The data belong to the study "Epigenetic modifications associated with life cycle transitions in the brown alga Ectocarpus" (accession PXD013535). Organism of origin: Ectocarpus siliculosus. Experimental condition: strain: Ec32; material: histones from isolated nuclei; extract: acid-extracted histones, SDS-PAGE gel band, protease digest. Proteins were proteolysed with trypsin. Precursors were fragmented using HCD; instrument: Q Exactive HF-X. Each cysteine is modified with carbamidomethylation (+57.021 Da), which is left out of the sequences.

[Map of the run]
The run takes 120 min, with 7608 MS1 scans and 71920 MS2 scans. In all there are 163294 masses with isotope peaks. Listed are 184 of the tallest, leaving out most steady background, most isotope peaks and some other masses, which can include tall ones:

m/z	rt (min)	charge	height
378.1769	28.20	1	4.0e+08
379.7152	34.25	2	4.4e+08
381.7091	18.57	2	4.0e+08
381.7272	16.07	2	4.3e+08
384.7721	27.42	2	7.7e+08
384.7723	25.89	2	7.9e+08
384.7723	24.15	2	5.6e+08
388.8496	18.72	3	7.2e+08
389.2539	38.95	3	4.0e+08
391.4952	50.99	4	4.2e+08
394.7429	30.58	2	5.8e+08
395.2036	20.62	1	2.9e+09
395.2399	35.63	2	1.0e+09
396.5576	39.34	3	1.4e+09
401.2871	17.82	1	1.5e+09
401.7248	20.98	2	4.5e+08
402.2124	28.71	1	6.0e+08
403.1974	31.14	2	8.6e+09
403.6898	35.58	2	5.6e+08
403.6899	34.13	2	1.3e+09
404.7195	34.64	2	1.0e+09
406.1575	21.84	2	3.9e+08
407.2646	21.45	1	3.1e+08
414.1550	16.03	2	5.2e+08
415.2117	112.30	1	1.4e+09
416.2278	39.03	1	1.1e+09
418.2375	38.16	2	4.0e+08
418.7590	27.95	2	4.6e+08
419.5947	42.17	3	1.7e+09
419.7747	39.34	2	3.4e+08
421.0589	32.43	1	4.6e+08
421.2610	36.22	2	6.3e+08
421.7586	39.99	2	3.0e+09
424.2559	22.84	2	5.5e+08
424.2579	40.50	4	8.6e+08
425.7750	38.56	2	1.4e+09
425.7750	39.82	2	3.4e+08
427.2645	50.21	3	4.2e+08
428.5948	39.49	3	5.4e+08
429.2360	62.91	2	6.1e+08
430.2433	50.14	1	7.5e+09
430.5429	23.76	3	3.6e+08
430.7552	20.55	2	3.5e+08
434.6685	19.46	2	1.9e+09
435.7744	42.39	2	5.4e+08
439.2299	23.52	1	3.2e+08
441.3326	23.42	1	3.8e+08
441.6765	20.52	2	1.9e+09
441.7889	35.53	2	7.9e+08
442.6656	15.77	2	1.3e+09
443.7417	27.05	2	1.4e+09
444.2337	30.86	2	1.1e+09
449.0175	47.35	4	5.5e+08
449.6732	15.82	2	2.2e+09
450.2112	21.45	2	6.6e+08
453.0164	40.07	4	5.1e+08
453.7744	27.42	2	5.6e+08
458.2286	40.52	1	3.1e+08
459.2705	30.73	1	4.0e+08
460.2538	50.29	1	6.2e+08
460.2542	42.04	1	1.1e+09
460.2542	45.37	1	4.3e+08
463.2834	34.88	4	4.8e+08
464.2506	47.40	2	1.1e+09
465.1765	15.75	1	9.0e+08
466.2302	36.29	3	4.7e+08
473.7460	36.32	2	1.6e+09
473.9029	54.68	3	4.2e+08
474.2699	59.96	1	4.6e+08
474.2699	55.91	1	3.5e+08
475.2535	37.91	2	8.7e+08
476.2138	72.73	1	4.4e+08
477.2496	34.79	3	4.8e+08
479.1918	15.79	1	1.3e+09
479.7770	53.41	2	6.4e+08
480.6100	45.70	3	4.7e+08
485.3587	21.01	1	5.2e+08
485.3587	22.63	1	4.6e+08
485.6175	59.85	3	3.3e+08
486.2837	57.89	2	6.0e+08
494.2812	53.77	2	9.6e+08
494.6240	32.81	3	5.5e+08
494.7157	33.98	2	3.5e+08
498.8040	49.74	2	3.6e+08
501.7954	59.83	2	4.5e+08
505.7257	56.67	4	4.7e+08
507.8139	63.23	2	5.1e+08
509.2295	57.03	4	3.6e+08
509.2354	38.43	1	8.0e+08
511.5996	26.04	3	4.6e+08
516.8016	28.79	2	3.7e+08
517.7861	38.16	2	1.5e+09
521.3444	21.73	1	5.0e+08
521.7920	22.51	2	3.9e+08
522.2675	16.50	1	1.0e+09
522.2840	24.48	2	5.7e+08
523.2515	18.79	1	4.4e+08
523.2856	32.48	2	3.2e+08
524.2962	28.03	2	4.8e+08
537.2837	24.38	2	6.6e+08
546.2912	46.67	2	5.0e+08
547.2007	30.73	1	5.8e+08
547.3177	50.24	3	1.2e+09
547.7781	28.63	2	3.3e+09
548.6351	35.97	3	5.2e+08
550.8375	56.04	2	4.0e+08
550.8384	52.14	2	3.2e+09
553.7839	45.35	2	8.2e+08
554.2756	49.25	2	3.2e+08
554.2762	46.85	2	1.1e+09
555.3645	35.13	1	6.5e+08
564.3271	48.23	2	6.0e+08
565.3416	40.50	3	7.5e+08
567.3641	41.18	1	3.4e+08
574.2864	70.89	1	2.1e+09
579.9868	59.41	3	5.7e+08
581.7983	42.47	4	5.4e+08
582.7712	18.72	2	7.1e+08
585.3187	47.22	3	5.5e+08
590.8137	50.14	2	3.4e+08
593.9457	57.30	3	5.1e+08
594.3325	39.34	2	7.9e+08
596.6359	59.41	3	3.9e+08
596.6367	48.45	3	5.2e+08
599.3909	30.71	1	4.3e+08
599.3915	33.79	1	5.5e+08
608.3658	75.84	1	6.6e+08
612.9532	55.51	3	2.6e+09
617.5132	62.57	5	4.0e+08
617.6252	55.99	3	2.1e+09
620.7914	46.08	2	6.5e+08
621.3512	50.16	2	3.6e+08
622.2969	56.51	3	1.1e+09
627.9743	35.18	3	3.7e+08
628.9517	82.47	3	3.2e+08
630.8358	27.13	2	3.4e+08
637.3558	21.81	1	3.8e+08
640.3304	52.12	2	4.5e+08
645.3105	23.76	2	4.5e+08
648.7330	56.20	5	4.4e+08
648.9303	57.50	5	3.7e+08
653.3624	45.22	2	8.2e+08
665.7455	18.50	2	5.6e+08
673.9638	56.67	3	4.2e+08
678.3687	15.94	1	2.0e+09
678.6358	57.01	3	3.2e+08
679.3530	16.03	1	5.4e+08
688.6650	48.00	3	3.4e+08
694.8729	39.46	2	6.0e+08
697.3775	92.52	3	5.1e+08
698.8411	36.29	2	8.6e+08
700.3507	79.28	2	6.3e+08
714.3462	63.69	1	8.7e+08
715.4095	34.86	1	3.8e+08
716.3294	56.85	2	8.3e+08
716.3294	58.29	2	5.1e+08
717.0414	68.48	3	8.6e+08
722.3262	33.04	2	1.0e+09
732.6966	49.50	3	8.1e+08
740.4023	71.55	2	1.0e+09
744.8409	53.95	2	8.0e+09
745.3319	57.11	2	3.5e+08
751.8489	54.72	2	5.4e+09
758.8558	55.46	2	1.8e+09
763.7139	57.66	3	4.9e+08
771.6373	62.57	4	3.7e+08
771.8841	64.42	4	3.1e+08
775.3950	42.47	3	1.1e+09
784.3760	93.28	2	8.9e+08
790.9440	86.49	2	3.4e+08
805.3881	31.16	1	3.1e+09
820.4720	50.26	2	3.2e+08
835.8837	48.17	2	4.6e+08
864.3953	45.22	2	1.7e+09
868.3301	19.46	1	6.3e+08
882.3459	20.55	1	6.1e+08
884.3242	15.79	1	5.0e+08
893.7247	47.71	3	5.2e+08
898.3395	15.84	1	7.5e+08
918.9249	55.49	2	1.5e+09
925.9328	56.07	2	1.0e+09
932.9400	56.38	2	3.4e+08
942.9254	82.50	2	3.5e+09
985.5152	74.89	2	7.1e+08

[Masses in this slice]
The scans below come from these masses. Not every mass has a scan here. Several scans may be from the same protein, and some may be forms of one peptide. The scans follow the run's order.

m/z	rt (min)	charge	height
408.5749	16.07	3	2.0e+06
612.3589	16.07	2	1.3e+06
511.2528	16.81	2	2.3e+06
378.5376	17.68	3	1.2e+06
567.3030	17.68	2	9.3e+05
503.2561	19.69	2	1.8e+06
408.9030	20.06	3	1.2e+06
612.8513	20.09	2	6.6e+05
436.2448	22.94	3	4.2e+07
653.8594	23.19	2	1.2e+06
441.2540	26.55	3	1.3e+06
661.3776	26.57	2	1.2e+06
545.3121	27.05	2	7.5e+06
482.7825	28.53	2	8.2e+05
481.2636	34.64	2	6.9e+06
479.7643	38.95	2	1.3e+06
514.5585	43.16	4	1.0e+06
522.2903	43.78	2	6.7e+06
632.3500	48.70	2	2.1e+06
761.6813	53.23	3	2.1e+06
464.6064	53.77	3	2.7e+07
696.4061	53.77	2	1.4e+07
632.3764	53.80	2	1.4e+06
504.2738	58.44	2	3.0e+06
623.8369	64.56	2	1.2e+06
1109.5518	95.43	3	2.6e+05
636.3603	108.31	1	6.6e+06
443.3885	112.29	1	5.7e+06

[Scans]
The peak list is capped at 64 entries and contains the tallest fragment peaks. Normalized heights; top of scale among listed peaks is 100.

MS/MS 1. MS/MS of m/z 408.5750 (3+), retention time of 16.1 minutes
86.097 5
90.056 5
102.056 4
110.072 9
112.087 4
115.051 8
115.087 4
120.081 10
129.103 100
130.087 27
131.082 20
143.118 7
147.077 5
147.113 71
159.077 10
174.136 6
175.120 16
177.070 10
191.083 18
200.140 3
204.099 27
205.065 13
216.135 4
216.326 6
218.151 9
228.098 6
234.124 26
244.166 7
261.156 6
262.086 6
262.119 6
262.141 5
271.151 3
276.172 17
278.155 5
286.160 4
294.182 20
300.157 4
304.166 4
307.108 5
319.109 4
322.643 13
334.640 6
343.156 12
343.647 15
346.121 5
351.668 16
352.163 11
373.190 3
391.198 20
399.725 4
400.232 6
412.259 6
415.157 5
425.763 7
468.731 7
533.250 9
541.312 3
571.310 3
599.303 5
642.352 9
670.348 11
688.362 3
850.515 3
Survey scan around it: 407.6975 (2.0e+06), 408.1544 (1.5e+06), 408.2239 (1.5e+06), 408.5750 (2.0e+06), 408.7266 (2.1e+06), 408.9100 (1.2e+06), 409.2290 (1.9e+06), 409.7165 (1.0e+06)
Ranked matches:
1. SASKPAAAKPAPK (prob. 0.90)
Source protein: Uncharacterized protein (Esi_0283_0013, D8LK88)
Fragment assignments:
129.10 → y1-H2O
130.09 → y1-NH3
131.08 → a2
147.11 → y1
159.08 → b2
228.10 → b3-H2O
244.17 → y2
412.26 → y4
425.76 → y9++
850.52 → y9

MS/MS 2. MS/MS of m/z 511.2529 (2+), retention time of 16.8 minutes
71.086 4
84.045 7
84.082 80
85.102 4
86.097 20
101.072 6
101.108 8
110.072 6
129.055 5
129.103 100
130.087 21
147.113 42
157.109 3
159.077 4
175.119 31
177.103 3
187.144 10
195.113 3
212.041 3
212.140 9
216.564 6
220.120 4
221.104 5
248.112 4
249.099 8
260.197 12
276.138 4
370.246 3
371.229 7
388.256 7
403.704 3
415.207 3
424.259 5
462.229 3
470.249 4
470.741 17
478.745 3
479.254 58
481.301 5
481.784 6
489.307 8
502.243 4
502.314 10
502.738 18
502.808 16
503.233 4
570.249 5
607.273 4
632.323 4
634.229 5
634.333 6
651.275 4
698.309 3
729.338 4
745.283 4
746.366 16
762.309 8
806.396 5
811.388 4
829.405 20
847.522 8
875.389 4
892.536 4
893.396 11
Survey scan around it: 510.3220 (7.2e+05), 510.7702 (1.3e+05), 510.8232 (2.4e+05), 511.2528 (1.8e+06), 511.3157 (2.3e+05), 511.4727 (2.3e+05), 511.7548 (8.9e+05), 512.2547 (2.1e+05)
Ranked matches:
1. KM[Oxidation]NEDQLK (prob. 0.99)
Source protein: Uncharacterized protein (Esi_0283_0013, D8LK88)
Fragment assignments:
84.05 → immonium E-H2O
84.08 → immonium K-NH3
86.10 → immonium L/I
101.07 → immonium Q
101.11 → a1
129.10 → y1-H2O
130.09 → y1-NH3
147.11 → y1
212.14 → b2-CH4SO
260.20 → y2
276.14 → b2
370.25 → y3-H2O
371.23 → y3-NH3
388.26 → y3
479.25 → precursor-CH4SO++
502.24 → precursor-H2O++
502.74 → precursor-NH3++
570.25 → b5-CH4SO
632.32 → y5
698.31 → b6-CH4SO
729.34 → y6-NH3
745.28 → b6-NH3
746.37 → y6
762.31 → b6
829.41 → y7-CH4SO
875.39 → b7
893.40 → y7

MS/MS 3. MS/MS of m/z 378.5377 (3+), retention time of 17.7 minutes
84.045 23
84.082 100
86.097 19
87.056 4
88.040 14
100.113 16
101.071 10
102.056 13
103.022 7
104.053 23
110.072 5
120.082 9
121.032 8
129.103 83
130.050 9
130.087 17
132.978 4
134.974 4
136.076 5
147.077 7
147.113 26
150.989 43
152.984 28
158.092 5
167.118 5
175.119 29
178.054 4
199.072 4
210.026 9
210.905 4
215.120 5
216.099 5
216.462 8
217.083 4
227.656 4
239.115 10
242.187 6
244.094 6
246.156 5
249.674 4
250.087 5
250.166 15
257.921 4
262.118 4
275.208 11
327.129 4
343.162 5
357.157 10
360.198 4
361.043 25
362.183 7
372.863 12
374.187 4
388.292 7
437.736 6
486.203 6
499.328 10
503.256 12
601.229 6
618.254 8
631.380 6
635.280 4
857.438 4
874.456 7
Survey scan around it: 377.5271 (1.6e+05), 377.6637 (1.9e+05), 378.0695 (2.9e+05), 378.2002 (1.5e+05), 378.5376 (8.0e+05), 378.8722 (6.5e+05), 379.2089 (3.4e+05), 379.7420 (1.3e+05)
Ranked matches:
1. KMNEDQLKK (prob. 0.99)
Source protein: Uncharacterized protein (Esi_0283_0013, D8LK88)
Fragment assignments:
84.05 → immonium E-H2O
84.08 → immonium K-NH3
86.10 → immonium L/I
87.06 → immonium N
88.04 → immonium D
101.07 → immonium Q
102.06 → immonium E
104.05 → immonium M
129.10 → y1-H2O
130.09 → y1-NH3
147.11 → y1
250.17 → y4-NH3++
275.21 → y2
357.16 → b3-NH3
372.86 → precursor-NH3+++
374.19 → b3
388.29 → y3
437.74 → y7++
486.20 → b4-NH3
499.33 → y4-NH3
503.26 → y8++
601.23 → b5-NH3
618.25 → b5
631.38 → y5
857.44 → y7-NH3
874.46 → y7

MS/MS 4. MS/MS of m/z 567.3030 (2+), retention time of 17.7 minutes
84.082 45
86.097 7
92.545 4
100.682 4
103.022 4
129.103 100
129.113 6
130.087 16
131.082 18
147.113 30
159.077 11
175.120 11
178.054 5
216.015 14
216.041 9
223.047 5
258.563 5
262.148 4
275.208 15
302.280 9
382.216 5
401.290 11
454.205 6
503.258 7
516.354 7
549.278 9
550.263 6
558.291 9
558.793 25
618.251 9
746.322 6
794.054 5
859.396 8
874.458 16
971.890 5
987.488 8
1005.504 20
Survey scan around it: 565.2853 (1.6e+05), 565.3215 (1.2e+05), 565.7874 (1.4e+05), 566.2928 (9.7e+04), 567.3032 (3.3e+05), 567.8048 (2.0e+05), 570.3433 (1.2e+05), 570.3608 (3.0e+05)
The same neutral mass as scan 3, at another charge and at about the same time. Shared peaks include scan 3's b5, y1, y2, y7 and y8++.
Ranked matches:
1. KMNEDQLKK (prob. 0.99)
Source protein: Uncharacterized protein (Esi_0283_0013, D8LK88)
Fragment assignments:
84.08 → immonium K-NH3
86.10 → immonium L/I
129.10 → y1-H2O
130.09 → y1-NH3
147.11 → y1
275.21 → y2
503.26 → y8++
516.35 → y4
558.29 → precursor-H2O++
558.79 → precursor-NH3++
618.25 → b5
746.32 → b6
859.40 → b7
874.46 → y7
987.49 → b8
1005.50 → y8

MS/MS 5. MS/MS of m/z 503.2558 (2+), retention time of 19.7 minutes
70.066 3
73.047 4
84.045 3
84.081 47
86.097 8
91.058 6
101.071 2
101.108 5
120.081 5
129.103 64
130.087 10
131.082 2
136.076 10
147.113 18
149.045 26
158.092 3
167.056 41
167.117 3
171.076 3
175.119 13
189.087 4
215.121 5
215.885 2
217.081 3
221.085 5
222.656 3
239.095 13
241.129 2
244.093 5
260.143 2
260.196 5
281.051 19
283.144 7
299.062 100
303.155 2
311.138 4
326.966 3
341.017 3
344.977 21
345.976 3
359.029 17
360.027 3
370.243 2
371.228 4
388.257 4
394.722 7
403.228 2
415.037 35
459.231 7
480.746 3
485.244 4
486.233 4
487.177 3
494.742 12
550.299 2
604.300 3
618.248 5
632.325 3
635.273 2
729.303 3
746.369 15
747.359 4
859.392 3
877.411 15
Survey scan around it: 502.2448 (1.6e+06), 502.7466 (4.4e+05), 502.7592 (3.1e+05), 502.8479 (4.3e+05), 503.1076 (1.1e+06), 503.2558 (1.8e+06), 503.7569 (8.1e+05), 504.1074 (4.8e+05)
Against scan 2, the neutral mass is about 15.99 Da lighter. Shared peaks include that scan's y1, y2, y3, y5 and y6. Moved by the same mass: that scan's b2 to 260.14, b7 to 859.39, y7 to 877.41.
Ranked matches:
1. KMNEDQLK (prob. 0.99)
Source protein: Uncharacterized protein (Esi_0283_0013, D8LK88)
Fragment assignments:
84.05 → immonium E-H2O
84.08 → immonium K-NH3
86.10 → immonium L/I
101.07 → immonium Q
101.11 → a1
129.10 → y1-H2O
130.09 → y1-NH3
147.11 → y1
260.14 → b2
260.20 → y2
370.24 → y3-H2O
371.23 → y3-NH3
388.26 → y3
494.74 → precursor-NH3++
618.25 → b5
632.33 → y5
746.37 → y6
859.39 → b7
877.41 → y7

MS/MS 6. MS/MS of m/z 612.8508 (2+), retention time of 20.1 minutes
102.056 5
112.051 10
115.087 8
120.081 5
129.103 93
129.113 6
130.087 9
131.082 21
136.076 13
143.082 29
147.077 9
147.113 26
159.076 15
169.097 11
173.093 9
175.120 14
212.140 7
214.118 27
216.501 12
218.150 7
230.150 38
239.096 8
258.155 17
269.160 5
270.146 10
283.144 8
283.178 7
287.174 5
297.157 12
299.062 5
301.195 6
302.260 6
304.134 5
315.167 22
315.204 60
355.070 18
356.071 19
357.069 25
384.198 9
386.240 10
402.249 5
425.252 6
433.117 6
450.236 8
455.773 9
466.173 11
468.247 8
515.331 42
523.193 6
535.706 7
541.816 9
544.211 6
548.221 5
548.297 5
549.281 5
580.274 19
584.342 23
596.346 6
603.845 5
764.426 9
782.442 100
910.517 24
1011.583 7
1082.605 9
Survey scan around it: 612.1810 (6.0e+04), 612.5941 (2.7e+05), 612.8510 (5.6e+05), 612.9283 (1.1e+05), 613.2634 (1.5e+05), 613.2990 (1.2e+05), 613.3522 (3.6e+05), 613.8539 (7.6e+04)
Ranked matches:
1. AAATKPTPTAPAK (prob. 0.99)
Source protein: Uncharacterized protein (Esi_0283_0013, D8LK88)
Fragment assignments:
115.09 → a2
129.10 → y1-H2O
130.09 → y1-NH3
143.08 → b2
147.11 → y1
169.10 → int(AP)
173.09 → int(AT)
212.14 → int(TK-H2O)
214.12 → b3
218.15 → y2
230.15 → int(TK)
270.15 → int(PTA)
287.17 → a4
297.16 → b4-H2O
315.17 → b4
315.20 → y3
386.24 → y4
425.25 → b5-H2O
455.77 → y9++
468.25 → int(PTPTA)
541.82 → y11++
584.34 → y6
603.85 → precursor-H2O++
764.43 → y8-H2O
782.44 → y8
1011.58 → y10

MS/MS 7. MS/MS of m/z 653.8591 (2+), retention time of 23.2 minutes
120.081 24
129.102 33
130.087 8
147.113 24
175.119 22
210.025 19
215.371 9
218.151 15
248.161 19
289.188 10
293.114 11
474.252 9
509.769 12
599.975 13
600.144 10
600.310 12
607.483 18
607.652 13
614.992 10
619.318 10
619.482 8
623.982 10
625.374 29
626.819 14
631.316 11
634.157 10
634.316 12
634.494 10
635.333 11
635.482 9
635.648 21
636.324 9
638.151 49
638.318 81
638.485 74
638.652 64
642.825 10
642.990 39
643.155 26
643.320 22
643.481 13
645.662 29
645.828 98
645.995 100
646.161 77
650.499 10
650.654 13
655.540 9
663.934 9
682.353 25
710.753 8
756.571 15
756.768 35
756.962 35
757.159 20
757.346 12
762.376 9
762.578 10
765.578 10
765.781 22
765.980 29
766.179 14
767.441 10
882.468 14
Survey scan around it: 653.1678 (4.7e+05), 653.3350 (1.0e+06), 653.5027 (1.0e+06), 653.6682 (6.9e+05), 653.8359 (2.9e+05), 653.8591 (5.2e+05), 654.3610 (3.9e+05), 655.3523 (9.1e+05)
Ranked matches:
1. KGPAADAAPPAAAAK (prob. 0.90)
Source protein: Uncharacterized protein (Esi_0283_0013, D8LK88)
Fragment assignments:
129.10 → y1-H2O
130.09 → y1-NH3
147.11 → y1
218.15 → y2
289.19 → y3
474.25 → b11++
509.77 → b12++
625.37 → y7
682.35 → b8
762.38 → b9-NH3
767.44 → y9
882.47 → y10

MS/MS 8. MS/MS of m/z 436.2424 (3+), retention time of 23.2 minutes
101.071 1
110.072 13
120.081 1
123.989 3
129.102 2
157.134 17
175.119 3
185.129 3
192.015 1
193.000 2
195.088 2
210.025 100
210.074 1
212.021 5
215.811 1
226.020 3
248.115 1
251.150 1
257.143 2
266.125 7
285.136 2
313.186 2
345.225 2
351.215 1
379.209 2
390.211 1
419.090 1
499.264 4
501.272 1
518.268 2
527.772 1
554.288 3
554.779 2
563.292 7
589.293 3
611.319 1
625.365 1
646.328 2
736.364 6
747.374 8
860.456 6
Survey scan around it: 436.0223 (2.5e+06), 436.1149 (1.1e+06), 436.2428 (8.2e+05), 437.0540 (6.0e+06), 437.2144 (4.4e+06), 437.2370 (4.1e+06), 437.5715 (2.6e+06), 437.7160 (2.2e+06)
Ranked matches:
1. KGPAADAAPPAAAAK (prob. 0.60)
2. another sequence or form (prob. 0.40)
Source protein: Uncharacterized protein (Esi_0283_0013, D8LK88), if the peptide is right
Fragment assignments:
129.10 → y1-H2O
313.19 → y7++
390.21 → b9++
611.32 → b7
625.37 → y7

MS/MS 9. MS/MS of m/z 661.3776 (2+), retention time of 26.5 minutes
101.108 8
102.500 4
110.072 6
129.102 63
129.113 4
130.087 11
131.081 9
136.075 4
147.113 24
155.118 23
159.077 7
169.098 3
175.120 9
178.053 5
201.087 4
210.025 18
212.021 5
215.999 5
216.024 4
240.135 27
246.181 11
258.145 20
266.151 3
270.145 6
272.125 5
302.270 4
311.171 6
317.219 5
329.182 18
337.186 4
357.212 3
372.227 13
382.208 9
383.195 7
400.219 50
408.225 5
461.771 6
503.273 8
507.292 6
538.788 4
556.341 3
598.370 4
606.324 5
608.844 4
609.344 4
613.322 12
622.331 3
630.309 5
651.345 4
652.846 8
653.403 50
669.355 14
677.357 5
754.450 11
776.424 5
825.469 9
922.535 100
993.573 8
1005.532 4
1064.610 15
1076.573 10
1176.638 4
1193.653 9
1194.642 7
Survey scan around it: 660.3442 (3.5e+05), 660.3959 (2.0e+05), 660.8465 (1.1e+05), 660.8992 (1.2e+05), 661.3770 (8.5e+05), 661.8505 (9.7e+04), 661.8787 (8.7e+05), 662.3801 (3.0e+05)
Ranked matches:
1. KEAAPATPPAAAVK (prob. 0.99)
Source protein: Uncharacterized protein (Esi_0283_0013, D8LK88)
Fragment assignments:
101.11 → a1
129.10 → y1-H2O
130.09 → y1-NH3
147.11 → y1
169.10 → int(AP)
201.09 → int(EA)
240.14 → b2-H2O
246.18 → y2
258.15 → b2
266.15 → int(PPA)
270.15 → int(PAT)
272.13 → int(EAA)
311.17 → b3-H2O
317.22 → y3
329.18 → b3
337.19 → int(PPAA)
372.23 → a4
382.21 → b4-H2O
383.20 → b4-NH3
400.22 → b4
408.23 → int(PPAAA)
461.77 → y10++
503.27 → b11++
507.29 → int(PPAAAV)
538.79 → b12++
556.34 → y6
651.35 → b7-H2O
653.40 → y7
669.36 → b7
754.45 → y8
922.54 → y10
993.57 → y11
1005.53 → b11
1064.61 → y12
1076.57 → b12
1193.65 → y13

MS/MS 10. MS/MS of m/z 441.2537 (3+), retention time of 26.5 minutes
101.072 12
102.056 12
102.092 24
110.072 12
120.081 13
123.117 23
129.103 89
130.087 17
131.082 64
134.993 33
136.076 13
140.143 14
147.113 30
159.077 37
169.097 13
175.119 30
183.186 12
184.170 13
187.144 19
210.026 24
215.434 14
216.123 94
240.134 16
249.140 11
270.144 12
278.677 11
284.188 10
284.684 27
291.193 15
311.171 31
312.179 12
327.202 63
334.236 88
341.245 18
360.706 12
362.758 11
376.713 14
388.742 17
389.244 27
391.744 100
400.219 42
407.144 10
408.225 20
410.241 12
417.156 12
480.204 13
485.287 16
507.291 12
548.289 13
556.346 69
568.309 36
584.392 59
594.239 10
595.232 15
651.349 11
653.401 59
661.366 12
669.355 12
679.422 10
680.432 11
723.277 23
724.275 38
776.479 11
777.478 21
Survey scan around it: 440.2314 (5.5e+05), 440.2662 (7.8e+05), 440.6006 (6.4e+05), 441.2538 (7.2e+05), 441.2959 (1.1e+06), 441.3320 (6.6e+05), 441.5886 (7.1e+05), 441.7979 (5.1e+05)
Same neutral mass as scan 9, in a different charge state and at about the same time. Recurring here: that scan's b4, b7, y1, y6 and y7.
Ranked matches:
1. KEAAPATPPAAAVK (prob. 0.90)
Source protein: Uncharacterized protein (Esi_0283_0013, D8LK88)
Fragment assignments:
102.06 → immonium E
129.10 → y1-H2O
130.09 → y1-NH3
147.11 → y1
240.13 → b2-H2O
249.14 → b5++
270.14 → int(PAT)
278.68 → y6++
311.17 → b3-H2O
327.20 → y7++
400.22 → b4
408.23 → int(PPAAA)
410.24 → int(PAAAV)
507.29 → int(PPAAAV)
556.35 → y6
568.31 → b6
651.35 → b7-H2O
653.40 → y7
669.36 → b7

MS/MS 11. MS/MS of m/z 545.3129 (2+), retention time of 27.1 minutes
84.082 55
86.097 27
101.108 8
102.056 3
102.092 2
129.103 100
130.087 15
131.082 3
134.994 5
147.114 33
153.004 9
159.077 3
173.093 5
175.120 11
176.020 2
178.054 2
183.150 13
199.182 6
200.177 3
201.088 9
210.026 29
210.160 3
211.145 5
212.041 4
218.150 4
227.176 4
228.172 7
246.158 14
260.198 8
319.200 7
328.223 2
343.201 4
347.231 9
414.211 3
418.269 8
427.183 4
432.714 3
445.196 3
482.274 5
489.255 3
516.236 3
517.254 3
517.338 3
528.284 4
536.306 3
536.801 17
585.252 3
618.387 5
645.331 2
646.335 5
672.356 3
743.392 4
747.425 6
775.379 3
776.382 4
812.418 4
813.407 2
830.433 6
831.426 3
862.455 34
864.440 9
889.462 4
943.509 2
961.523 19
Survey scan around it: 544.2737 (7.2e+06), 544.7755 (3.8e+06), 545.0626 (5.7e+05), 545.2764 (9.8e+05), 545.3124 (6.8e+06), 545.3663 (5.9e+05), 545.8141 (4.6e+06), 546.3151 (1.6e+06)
Ranked matches:
1. KVDETVASIK (prob. 0.99)
Source protein: Uncharacterized protein (Esi_0283_0013, D8LK88)
Fragment assignments:
84.08 → immonium K-NH3
86.10 → immonium L/I
101.11 → a1
102.06 → immonium E
129.10 → y1-H2O
130.09 → y1-NH3
131.08 → int(AS-CO)
147.11 → y1
159.08 → int(AS)
200.18 → a2
210.16 → b2-H2O
211.15 → b2-NH3
228.17 → b2
260.20 → y2
343.20 → b3
347.23 → y3
418.27 → y4
445.20 → int(VDET)
517.34 → y5
536.31 → precursor-H2O++
536.80 → precursor-NH3++
618.39 → y6
672.36 → b6
743.39 → b7
747.43 → y7
812.42 → b8-H2O
813.41 → b8-NH3
830.43 → b8
862.46 → y8
943.51 → b9
961.52 → y9

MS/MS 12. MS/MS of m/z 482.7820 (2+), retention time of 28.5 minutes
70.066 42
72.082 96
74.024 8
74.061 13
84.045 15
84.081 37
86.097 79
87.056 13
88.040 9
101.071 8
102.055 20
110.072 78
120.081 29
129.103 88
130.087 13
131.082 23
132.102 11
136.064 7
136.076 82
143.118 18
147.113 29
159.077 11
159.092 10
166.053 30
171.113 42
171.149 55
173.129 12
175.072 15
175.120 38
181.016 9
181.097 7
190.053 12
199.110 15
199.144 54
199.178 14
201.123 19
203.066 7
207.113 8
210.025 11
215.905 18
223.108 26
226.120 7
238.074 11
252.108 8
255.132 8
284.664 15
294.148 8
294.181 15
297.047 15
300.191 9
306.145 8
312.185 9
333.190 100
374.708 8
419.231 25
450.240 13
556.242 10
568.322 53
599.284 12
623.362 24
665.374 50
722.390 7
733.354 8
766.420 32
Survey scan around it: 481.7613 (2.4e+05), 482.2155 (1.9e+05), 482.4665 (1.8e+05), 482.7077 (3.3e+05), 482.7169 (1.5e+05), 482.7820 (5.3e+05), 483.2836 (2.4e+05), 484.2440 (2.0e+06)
Ranked matches:
1. VVTPPAQPR (prob. 0.90)
Source protein: Cytochrome b5 heme-binding domain-containing protein (Esi_0339_0015, D7FY31)
Fragment assignments:
70.07 → immonium P
72.08 → immonium V
74.06 → immonium T
84.05 → immonium Q-NH3
101.07 → immonium Q
171.15 → a2
175.12 → y1
199.14 → b2
284.66 → y5++
300.19 → b3
333.19 → y6++
374.71 → y7-H2O++
568.32 → y5
665.37 → y6
766.42 → y7

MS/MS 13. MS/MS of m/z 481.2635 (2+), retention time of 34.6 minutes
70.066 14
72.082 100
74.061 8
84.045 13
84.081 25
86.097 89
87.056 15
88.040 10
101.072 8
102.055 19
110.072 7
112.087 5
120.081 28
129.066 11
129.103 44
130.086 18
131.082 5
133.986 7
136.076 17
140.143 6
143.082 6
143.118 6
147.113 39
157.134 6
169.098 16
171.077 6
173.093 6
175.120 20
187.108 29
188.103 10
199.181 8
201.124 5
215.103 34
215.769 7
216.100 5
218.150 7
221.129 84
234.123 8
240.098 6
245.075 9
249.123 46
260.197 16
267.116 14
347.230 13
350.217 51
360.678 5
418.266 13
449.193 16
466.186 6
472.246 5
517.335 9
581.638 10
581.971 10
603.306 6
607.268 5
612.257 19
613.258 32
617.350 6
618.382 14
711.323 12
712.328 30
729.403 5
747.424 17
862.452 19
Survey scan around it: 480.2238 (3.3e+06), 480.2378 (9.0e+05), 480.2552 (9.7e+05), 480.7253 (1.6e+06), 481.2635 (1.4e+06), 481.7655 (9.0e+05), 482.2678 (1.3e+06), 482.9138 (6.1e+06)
Compared with scan 11, this peptide measures about 128.10 Da lighter. The peaks in common include that scan's y1, y2, y3, y4, y5, y6, y7 and y8. Moved by the same mass: scan 11's b3 to 215.10 (b2 here).
Ranked matches:
1. VDETVASIK (prob. 0.99)
Source protein: Uncharacterized protein (Esi_0283_0013, D8LK88)
Fragment assignments:
72.08 → immonium V
74.06 → immonium T
84.05 → immonium E-H2O
84.08 → immonium K-NH3
86.10 → immonium L/I
88.04 → immonium D
102.06 → immonium E
129.10 → y1-H2O
130.09 → y1-NH3
147.11 → y1
187.11 → a2
201.12 → y4-NH3++
215.10 → b2
260.20 → y2
347.23 → y3
418.27 → y4
517.34 → y5
618.38 → y6
747.42 → y7
862.45 → y8

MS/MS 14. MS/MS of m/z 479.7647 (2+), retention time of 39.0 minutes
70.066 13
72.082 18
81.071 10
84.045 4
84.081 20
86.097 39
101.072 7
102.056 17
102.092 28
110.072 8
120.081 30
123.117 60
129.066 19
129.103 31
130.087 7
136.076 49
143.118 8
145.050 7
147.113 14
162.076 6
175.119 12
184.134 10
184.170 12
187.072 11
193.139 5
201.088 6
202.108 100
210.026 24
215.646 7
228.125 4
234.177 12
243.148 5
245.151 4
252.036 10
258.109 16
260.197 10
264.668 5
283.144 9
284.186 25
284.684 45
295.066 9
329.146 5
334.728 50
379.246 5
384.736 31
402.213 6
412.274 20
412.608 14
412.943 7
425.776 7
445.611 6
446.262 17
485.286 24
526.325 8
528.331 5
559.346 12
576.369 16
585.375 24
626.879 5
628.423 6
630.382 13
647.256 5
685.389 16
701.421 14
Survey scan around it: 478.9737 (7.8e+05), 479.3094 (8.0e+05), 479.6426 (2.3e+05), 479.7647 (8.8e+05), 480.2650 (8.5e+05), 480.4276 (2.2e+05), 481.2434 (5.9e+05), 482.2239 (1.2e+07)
Ranked matches:
1. AGEAALGELK (prob. 0.99)
Source protein: Uncharacterized protein (Esi_0283_0013, D8LK88)
Fragment assignments:
84.05 → immonium E-H2O
84.08 → immonium K-NH3
86.10 → immonium L/I
101.07 → a2
102.06 → immonium E
129.07 → b2
129.10 → y1-H2O
130.09 → y1-NH3
147.11 → y1
258.11 → b3
260.20 → y2
329.15 → b4
446.26 → y4
559.35 → y5
630.38 → y6
701.42 → y7

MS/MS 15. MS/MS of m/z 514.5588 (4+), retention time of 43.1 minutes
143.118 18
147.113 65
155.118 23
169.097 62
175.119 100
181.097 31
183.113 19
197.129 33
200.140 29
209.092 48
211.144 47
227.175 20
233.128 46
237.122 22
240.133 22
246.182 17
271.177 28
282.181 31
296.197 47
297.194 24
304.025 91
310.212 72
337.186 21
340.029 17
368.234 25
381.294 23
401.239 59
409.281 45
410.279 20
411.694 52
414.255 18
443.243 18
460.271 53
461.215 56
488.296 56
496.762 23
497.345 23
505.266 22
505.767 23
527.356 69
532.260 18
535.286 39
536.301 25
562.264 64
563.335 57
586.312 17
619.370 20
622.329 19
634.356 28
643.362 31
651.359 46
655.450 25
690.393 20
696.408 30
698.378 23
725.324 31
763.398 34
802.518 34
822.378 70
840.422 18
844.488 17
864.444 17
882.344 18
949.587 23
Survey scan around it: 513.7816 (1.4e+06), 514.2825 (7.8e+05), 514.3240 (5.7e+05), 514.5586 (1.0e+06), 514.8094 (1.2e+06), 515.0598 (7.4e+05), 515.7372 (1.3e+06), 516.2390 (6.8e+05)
Ranked matches:
1. KAPAPAKGAAAATFFKPALVK (prob. 0.99)
Source protein: Uncharacterized protein (Esi_0283_0013, D8LK88)
Fragment assignments:
147.11 → y1
183.11 → b2-NH3
200.14 → b2
240.13 → int(APA)
246.18 → y2
282.18 → int(PAL)
297.19 → b3
337.19 → int(APAP)
368.23 → b4
410.28 → int(KPAL)
527.36 → y5
563.34 → y17+++
619.37 → y19+++
655.45 → y6
696.41 → y14++
802.52 → y7
844.49 → y17++
949.59 → y8

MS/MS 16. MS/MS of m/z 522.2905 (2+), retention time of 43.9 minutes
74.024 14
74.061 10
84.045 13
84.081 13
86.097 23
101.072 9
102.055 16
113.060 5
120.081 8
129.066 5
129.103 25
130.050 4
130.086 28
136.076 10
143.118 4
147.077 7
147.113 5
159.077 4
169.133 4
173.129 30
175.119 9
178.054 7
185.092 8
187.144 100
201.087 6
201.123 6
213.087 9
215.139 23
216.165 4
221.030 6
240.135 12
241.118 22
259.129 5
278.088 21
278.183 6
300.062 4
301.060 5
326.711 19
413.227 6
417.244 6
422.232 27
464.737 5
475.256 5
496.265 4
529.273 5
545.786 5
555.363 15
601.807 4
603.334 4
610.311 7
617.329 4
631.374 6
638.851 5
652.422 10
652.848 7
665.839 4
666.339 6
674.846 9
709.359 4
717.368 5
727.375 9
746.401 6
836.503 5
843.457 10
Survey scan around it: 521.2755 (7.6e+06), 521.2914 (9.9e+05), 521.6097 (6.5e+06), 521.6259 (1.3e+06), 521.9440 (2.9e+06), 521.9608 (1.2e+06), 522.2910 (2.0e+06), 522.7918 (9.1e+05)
Ranked matches:
1. SIPDTIAGAAK (prob. 0.99)
Source protein: Uncharacterized protein (Esi_0283_0013, D8LK88)
Fragment assignments:
74.06 → immonium T
84.08 → immonium K-NH3
86.10 → immonium L/I
129.10 → y1-H2O
130.09 → y1-NH3
147.11 → y1
173.13 → a2
201.12 → b2
413.23 → y9-H2O++
417.24 → y5
422.23 → y9++
631.37 → y7
746.40 → y8
843.46 → y9

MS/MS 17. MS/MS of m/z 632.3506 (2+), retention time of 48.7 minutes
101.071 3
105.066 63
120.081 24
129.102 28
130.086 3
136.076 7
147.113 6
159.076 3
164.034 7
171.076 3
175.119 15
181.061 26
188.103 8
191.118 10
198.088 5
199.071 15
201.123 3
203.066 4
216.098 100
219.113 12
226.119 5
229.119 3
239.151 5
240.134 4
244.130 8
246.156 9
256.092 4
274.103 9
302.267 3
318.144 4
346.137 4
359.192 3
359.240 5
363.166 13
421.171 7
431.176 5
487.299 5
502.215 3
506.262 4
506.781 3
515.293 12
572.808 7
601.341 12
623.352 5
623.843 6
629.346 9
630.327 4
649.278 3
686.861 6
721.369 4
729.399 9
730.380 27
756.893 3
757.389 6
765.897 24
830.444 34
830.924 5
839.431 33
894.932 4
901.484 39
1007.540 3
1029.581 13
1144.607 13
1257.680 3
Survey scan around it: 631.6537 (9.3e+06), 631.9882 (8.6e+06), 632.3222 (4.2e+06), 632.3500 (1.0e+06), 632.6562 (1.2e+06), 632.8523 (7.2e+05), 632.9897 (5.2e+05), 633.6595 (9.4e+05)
Ranked matches:
1. QKADDLVAYIK (prob. 0.60)
2. another sequence or form (prob. 0.40)
Source protein: Uncharacterized protein (Esi_0283_0013, D8LK88), if the peptide is right
Fragment assignments:
101.07 → a1
129.10 → y1-H2O
130.09 → y1-NH3
136.08 → immonium Y
147.11 → y1
239.15 → b2-H2O
240.13 → b2-NH3
623.35 → precursor-H2O++
623.84 → precursor-NH3++
1007.54 → y9

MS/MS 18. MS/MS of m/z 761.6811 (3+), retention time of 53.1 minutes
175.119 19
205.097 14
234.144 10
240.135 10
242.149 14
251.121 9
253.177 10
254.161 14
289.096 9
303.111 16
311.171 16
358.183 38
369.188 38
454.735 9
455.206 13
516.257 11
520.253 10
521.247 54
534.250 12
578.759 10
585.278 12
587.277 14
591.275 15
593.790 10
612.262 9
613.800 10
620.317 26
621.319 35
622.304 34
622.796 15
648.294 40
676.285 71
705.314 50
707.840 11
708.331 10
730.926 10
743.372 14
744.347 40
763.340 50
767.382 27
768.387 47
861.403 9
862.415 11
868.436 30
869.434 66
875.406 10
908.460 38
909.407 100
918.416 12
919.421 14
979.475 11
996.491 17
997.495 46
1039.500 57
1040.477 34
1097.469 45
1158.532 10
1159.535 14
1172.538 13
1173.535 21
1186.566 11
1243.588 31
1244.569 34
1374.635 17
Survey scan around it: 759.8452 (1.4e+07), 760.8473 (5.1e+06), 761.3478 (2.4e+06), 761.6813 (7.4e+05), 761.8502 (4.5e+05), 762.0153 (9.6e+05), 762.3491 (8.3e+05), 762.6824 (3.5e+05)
Ranked matches:
1. KPAPAASGGGGGMFGMFGGGGGGGESK (prob. 0.90)
Source protein: Uncharacterized protein (Esi_0283_0013, D8LK88)
Fragment assignments:
234.14 → y2
240.14 → int(APA)
303.11 → int(GGGM)
311.17 → int(APAA)
454.74 → b12++
455.21 → y11++
520.25 → b13++
534.25 → y6
585.28 → b14-NH3++
591.28 → y7
593.79 → b14++
622.30 → b15++
648.29 → y8
705.31 → y9
875.41 → b21++
908.46 → b12
909.41 → y11
1039.50 → b13
1097.47 → y13
1186.57 → b14
1243.59 → b15
1374.64 → b16

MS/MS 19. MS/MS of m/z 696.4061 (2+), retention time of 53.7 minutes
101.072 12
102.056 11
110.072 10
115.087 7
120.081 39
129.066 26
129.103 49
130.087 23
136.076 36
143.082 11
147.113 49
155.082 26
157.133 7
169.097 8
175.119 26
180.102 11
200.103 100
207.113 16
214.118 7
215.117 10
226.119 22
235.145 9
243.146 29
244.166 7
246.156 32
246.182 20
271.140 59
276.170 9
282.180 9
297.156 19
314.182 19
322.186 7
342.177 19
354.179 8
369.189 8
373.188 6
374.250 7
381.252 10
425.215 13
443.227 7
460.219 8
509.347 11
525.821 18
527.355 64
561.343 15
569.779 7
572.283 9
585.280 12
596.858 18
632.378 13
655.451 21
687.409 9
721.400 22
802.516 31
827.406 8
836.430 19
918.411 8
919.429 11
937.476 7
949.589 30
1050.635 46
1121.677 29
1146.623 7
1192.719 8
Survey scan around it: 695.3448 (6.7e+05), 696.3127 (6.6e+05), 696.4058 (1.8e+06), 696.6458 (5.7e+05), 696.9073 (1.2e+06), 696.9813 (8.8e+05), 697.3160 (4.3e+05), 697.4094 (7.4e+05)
Against scan 15, the neutral mass is about 663.41 Da lighter. The peaks in common include scan 15's y1, y2, y5, y6, y7 and y8.
Ranked matches:
1. GAAAATFFKPALVK (prob. 0.99)
Source protein: Uncharacterized protein (Esi_0283_0013, D8LK88)
Fragment assignments:
101.07 → a2
115.09 → int(AA-CO)
120.08 → immonium F
129.07 → b2
129.10 → y1-H2O
130.09 → y1-NH3
143.08 → int(AA)
147.11 → y1
169.10 → int(PA)
200.10 → b3
214.12 → int(AAA)
243.15 → a4
246.18 → y2
271.14 → b4
276.17 → int(FK)
282.18 → int(PAL)
314.18 → a5
342.18 → b5
381.25 → int(PALV)
425.22 → b6-H2O
443.23 → b6
525.82 → y9++
527.36 → y5
561.34 → y10++
572.28 → b7-H2O
596.86 → y11++
632.38 → y12++
655.45 → y6
802.52 → y7
949.59 → y8
1050.64 → y9
1121.68 → y10
1146.62 → b12
1192.72 → y11

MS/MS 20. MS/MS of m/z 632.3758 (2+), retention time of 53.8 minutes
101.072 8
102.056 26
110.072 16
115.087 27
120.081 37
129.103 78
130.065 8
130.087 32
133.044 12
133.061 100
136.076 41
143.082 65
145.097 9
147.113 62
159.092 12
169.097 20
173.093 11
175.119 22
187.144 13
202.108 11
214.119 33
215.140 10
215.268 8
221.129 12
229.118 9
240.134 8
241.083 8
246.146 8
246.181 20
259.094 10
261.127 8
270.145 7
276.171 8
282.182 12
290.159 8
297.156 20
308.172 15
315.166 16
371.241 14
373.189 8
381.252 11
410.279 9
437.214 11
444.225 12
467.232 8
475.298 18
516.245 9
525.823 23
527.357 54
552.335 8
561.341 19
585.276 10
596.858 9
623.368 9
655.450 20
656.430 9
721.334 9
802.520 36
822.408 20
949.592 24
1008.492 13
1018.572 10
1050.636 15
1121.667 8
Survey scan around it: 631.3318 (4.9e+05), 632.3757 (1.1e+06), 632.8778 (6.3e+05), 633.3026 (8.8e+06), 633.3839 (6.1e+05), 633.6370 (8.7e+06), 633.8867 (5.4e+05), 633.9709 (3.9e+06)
Against scan 19, this peptide measures about 128.06 Da lighter. The two peak together, so the shorter may have broken off the longer in the ion source. Shared peaks include scan 19's y6, y7, y8, y9, y9++, y10, y10++ and y11++. Moved by the same mass: that scan's b4 to 143.08 (b2 here), b5 to 214.12 (b3 here), b6 to 315.17 (b4 here), b12 to 1018.57 (b10 here).
Ranked matches:
1. AAATFFKPALVK (prob. 0.99)
Source protein: Uncharacterized protein (Esi_0283_0013, D8LK88)
Fragment assignments:
115.09 → a2
120.08 → immonium F
129.10 → y1-H2O
130.09 → y1-NH3
143.08 → b2
145.10 → int(AT-CO)
147.11 → y1
169.10 → int(PA)
173.09 → int(AT)
214.12 → b3
246.18 → y2
276.17 → int(FK)
282.18 → int(PAL)
297.16 → b4-H2O
315.17 → b4
381.25 → int(PALV)
410.28 → int(KPAL)
444.23 → b5-H2O
467.23 → int(ATFF)
475.30 → y8++
525.82 → y9++
527.36 → y5
552.34 → y10-H2O++
561.34 → y10++
596.86 → y11++
623.37 → precursor-H2O++
655.45 → y6
802.52 → y7
949.59 → y8
1018.57 → b10
1050.64 → y9
1121.67 → y10

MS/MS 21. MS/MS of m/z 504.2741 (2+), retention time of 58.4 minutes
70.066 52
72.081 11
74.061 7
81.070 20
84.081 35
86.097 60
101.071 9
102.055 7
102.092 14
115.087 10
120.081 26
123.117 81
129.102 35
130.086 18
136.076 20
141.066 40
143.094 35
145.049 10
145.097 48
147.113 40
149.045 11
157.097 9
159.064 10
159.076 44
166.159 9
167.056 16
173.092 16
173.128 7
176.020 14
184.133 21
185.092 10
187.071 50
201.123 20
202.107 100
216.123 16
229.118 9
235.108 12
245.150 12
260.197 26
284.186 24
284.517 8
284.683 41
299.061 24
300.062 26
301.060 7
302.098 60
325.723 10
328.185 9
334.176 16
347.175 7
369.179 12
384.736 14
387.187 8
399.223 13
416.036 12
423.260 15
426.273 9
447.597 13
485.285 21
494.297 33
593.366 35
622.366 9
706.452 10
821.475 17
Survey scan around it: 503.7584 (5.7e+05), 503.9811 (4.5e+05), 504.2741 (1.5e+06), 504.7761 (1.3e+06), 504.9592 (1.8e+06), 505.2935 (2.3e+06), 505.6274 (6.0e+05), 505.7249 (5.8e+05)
Ranked matches:
1. ADDLVAYIK (prob. 0.99)
Source protein: Uncharacterized protein (Esi_0283_0013, D8LK88)
Fragment assignments:
72.08 → immonium V
84.08 → immonium K-NH3
86.10 → immonium L/I
129.10 → y1-H2O
130.09 → y1-NH3
136.08 → immonium Y
147.11 → y1
159.08 → a2
187.07 → b2
260.20 → y2
302.10 → b3
328.19 → int(DLV)
334.18 → int(VAY)
399.22 → int(DLVA)
423.26 → y3
494.30 → y4
593.37 → y5
706.45 → y6
821.48 → y7

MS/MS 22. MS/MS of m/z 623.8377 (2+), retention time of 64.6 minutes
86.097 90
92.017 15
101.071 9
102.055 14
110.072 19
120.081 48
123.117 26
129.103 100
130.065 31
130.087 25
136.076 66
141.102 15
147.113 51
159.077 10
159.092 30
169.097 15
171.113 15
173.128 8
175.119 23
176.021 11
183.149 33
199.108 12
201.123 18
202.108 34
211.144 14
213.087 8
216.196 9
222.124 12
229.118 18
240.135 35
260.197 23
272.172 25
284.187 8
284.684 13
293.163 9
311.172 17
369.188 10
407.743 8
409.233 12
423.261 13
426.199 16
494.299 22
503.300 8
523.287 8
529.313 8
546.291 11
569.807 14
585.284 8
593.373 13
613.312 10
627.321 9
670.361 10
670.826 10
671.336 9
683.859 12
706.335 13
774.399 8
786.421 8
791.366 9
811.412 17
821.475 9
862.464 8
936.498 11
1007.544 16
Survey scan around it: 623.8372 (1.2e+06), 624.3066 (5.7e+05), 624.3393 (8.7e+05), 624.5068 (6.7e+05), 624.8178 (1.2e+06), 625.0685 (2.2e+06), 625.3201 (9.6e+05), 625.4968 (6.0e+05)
Compared with scan 21, this peptide measures about 239.13 Da heavier. Recurring here: that scan's y1, y2, y3, y4 and y7. Shifted by that mass: that scan's b2 to 426.20 (b4 here).
Ranked matches:
1. [Gln->pyro-Glu]-QKADDLVAYIK (prob. 0.99)
Source protein: Uncharacterized protein (Esi_0283_0013, D8LK88)
Fragment assignments:
86.10 → immonium L/I
101.07 → immonium Q
129.10 → y1-H2O
130.09 → y1-NH3
136.08 → immonium Y
147.11 → y1
222.12 → b2-H2O
240.14 → b2
260.20 → y2
293.16 → b3-H2O
311.17 → b3
423.26 → y3
426.20 → b4
494.30 → y4
821.48 → y7
936.50 → y8
1007.54 → y9

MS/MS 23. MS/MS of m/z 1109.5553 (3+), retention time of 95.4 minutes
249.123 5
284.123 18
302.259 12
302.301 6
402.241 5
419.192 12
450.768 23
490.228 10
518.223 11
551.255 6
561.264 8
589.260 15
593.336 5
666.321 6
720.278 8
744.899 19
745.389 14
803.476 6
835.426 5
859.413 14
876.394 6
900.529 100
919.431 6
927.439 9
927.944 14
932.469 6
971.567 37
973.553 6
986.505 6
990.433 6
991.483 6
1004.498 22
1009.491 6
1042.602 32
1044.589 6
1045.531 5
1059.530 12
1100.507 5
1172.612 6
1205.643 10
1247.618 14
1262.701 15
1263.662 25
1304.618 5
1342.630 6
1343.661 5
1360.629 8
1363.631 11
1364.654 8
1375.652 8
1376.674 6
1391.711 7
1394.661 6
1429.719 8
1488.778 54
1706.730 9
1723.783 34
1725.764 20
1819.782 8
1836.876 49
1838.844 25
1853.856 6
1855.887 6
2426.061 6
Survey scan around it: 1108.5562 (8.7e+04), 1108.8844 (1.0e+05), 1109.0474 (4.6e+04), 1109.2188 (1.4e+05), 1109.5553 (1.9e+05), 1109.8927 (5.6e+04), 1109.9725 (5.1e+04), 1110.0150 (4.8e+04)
Ranked matches:
1. EFSLEELRPFDGTSDIPEGYAAPPIYVGVR isolated at M+2 (prob. 0.90)
Source protein: Cytochrome b5 heme-binding domain-containing protein (Esi_0339_0015, D7FY31)
Fragment assignments:
249.12 → a2
284.12 → int(PEG)
402.24 → y7++
450.77 → y8++
518.22 → int(PFDGT)
589.26 → int(PEGYAA)
593.34 → y5
744.90 → y14++
803.48 → y7
900.53 → y8
971.57 → y9
986.51 → b8-H2O
1004.50 → b8
1042.60 → y10
1262.70 → y12
1363.63 → b11
1391.71 → y13
1488.78 → y14
1706.73 → b15-NH3
1723.78 → b15
1836.88 → b16

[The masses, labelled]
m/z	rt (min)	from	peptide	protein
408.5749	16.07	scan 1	SASKPAAAKPAPK	Uncharacterized protein (D8LK88)
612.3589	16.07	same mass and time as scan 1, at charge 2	SASKPAAAKPAPK	Uncharacterized protein (D8LK88)
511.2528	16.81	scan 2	KM[Oxidation]NEDQLK	Uncharacterized protein (D8LK88)
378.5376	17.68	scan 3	KMNEDQLKK	Uncharacterized protein (D8LK88)
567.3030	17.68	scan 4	KMNEDQLKK	Uncharacterized protein (D8LK88)
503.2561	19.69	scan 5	KMNEDQLK	Uncharacterized protein (D8LK88)
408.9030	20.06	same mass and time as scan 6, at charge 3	AAATKPTPTAPAK	Uncharacterized protein (D8LK88)
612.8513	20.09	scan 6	AAATKPTPTAPAK	Uncharacterized protein (D8LK88)
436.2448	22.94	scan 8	KGPAADAAPPAAAAK (uncertain)	Uncharacterized protein (D8LK88), if the peptide is right
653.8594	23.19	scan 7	KGPAADAAPPAAAAK	Uncharacterized protein (D8LK88)
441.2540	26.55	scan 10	KEAAPATPPAAAVK	Uncharacterized protein (D8LK88)
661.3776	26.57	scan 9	KEAAPATPPAAAVK	Uncharacterized protein (D8LK88)
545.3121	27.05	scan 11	KVDETVASIK	Uncharacterized protein (D8LK88)
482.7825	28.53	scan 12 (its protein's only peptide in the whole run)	VVTPPAQPR	Cytochrome b5 heme-binding domain-containing protein (D7FY31) (rests on one peptide)
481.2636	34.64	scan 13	VDETVASIK	Uncharacterized protein (D8LK88)
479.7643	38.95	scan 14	AGEAALGELK	Uncharacterized protein (D8LK88)
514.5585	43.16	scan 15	KAPAPAKGAAAATFFKPALVK	Uncharacterized protein (D8LK88)
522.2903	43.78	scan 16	SIPDTIAGAAK	Uncharacterized protein (D8LK88)
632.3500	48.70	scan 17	QKADDLVAYIK (uncertain)	Uncharacterized protein (D8LK88), if the peptide is right
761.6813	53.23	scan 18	KPAPAASGGGGGMFGMFGGGGGGGESK	Uncharacterized protein (D8LK88)
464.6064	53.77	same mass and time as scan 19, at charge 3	GAAAATFFKPALVK	Uncharacterized protein (D8LK88)
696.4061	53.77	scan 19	GAAAATFFKPALVK	Uncharacterized protein (D8LK88)
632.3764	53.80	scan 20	AAATFFKPALVK	Uncharacterized protein (D8LK88)
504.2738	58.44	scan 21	ADDLVAYIK	Uncharacterized protein (D8LK88)
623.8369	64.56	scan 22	[Gln->pyro-Glu]-QKADDLVAYIK	Uncharacterized protein (D8LK88)
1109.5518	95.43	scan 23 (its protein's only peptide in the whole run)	EFSLEELRPFDGTSDIPEGYAAPPIYVGVR isolated at M+2	Cytochrome b5 heme-binding domain-containing protein (D7FY31) (rests on one peptide)
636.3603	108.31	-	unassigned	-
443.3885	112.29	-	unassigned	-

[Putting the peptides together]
- Scans 1, 2, 3, 4, 5, 6, 7, 9, 10, 11, 13, 14, 15, 16, 18, 19, 20, 21 and 22: 16 peptides of Uncharacterized protein (Esi_0283_0013, D8LK88). These scans cover residues 295-304, 316-337, 372-381, 581-595, 617-629, 715-728, 739-751, 775-801, 812-832 and 837-845 of its 902 residues. Scans 8 and 17 may belong here too.
- Scans 12 and 23: 2 peptides of Cytochrome b5 heme-binding domain-containing protein (Esi_0339_0015, D7FY31). These scans cover residues 155-193 of its 273 residues.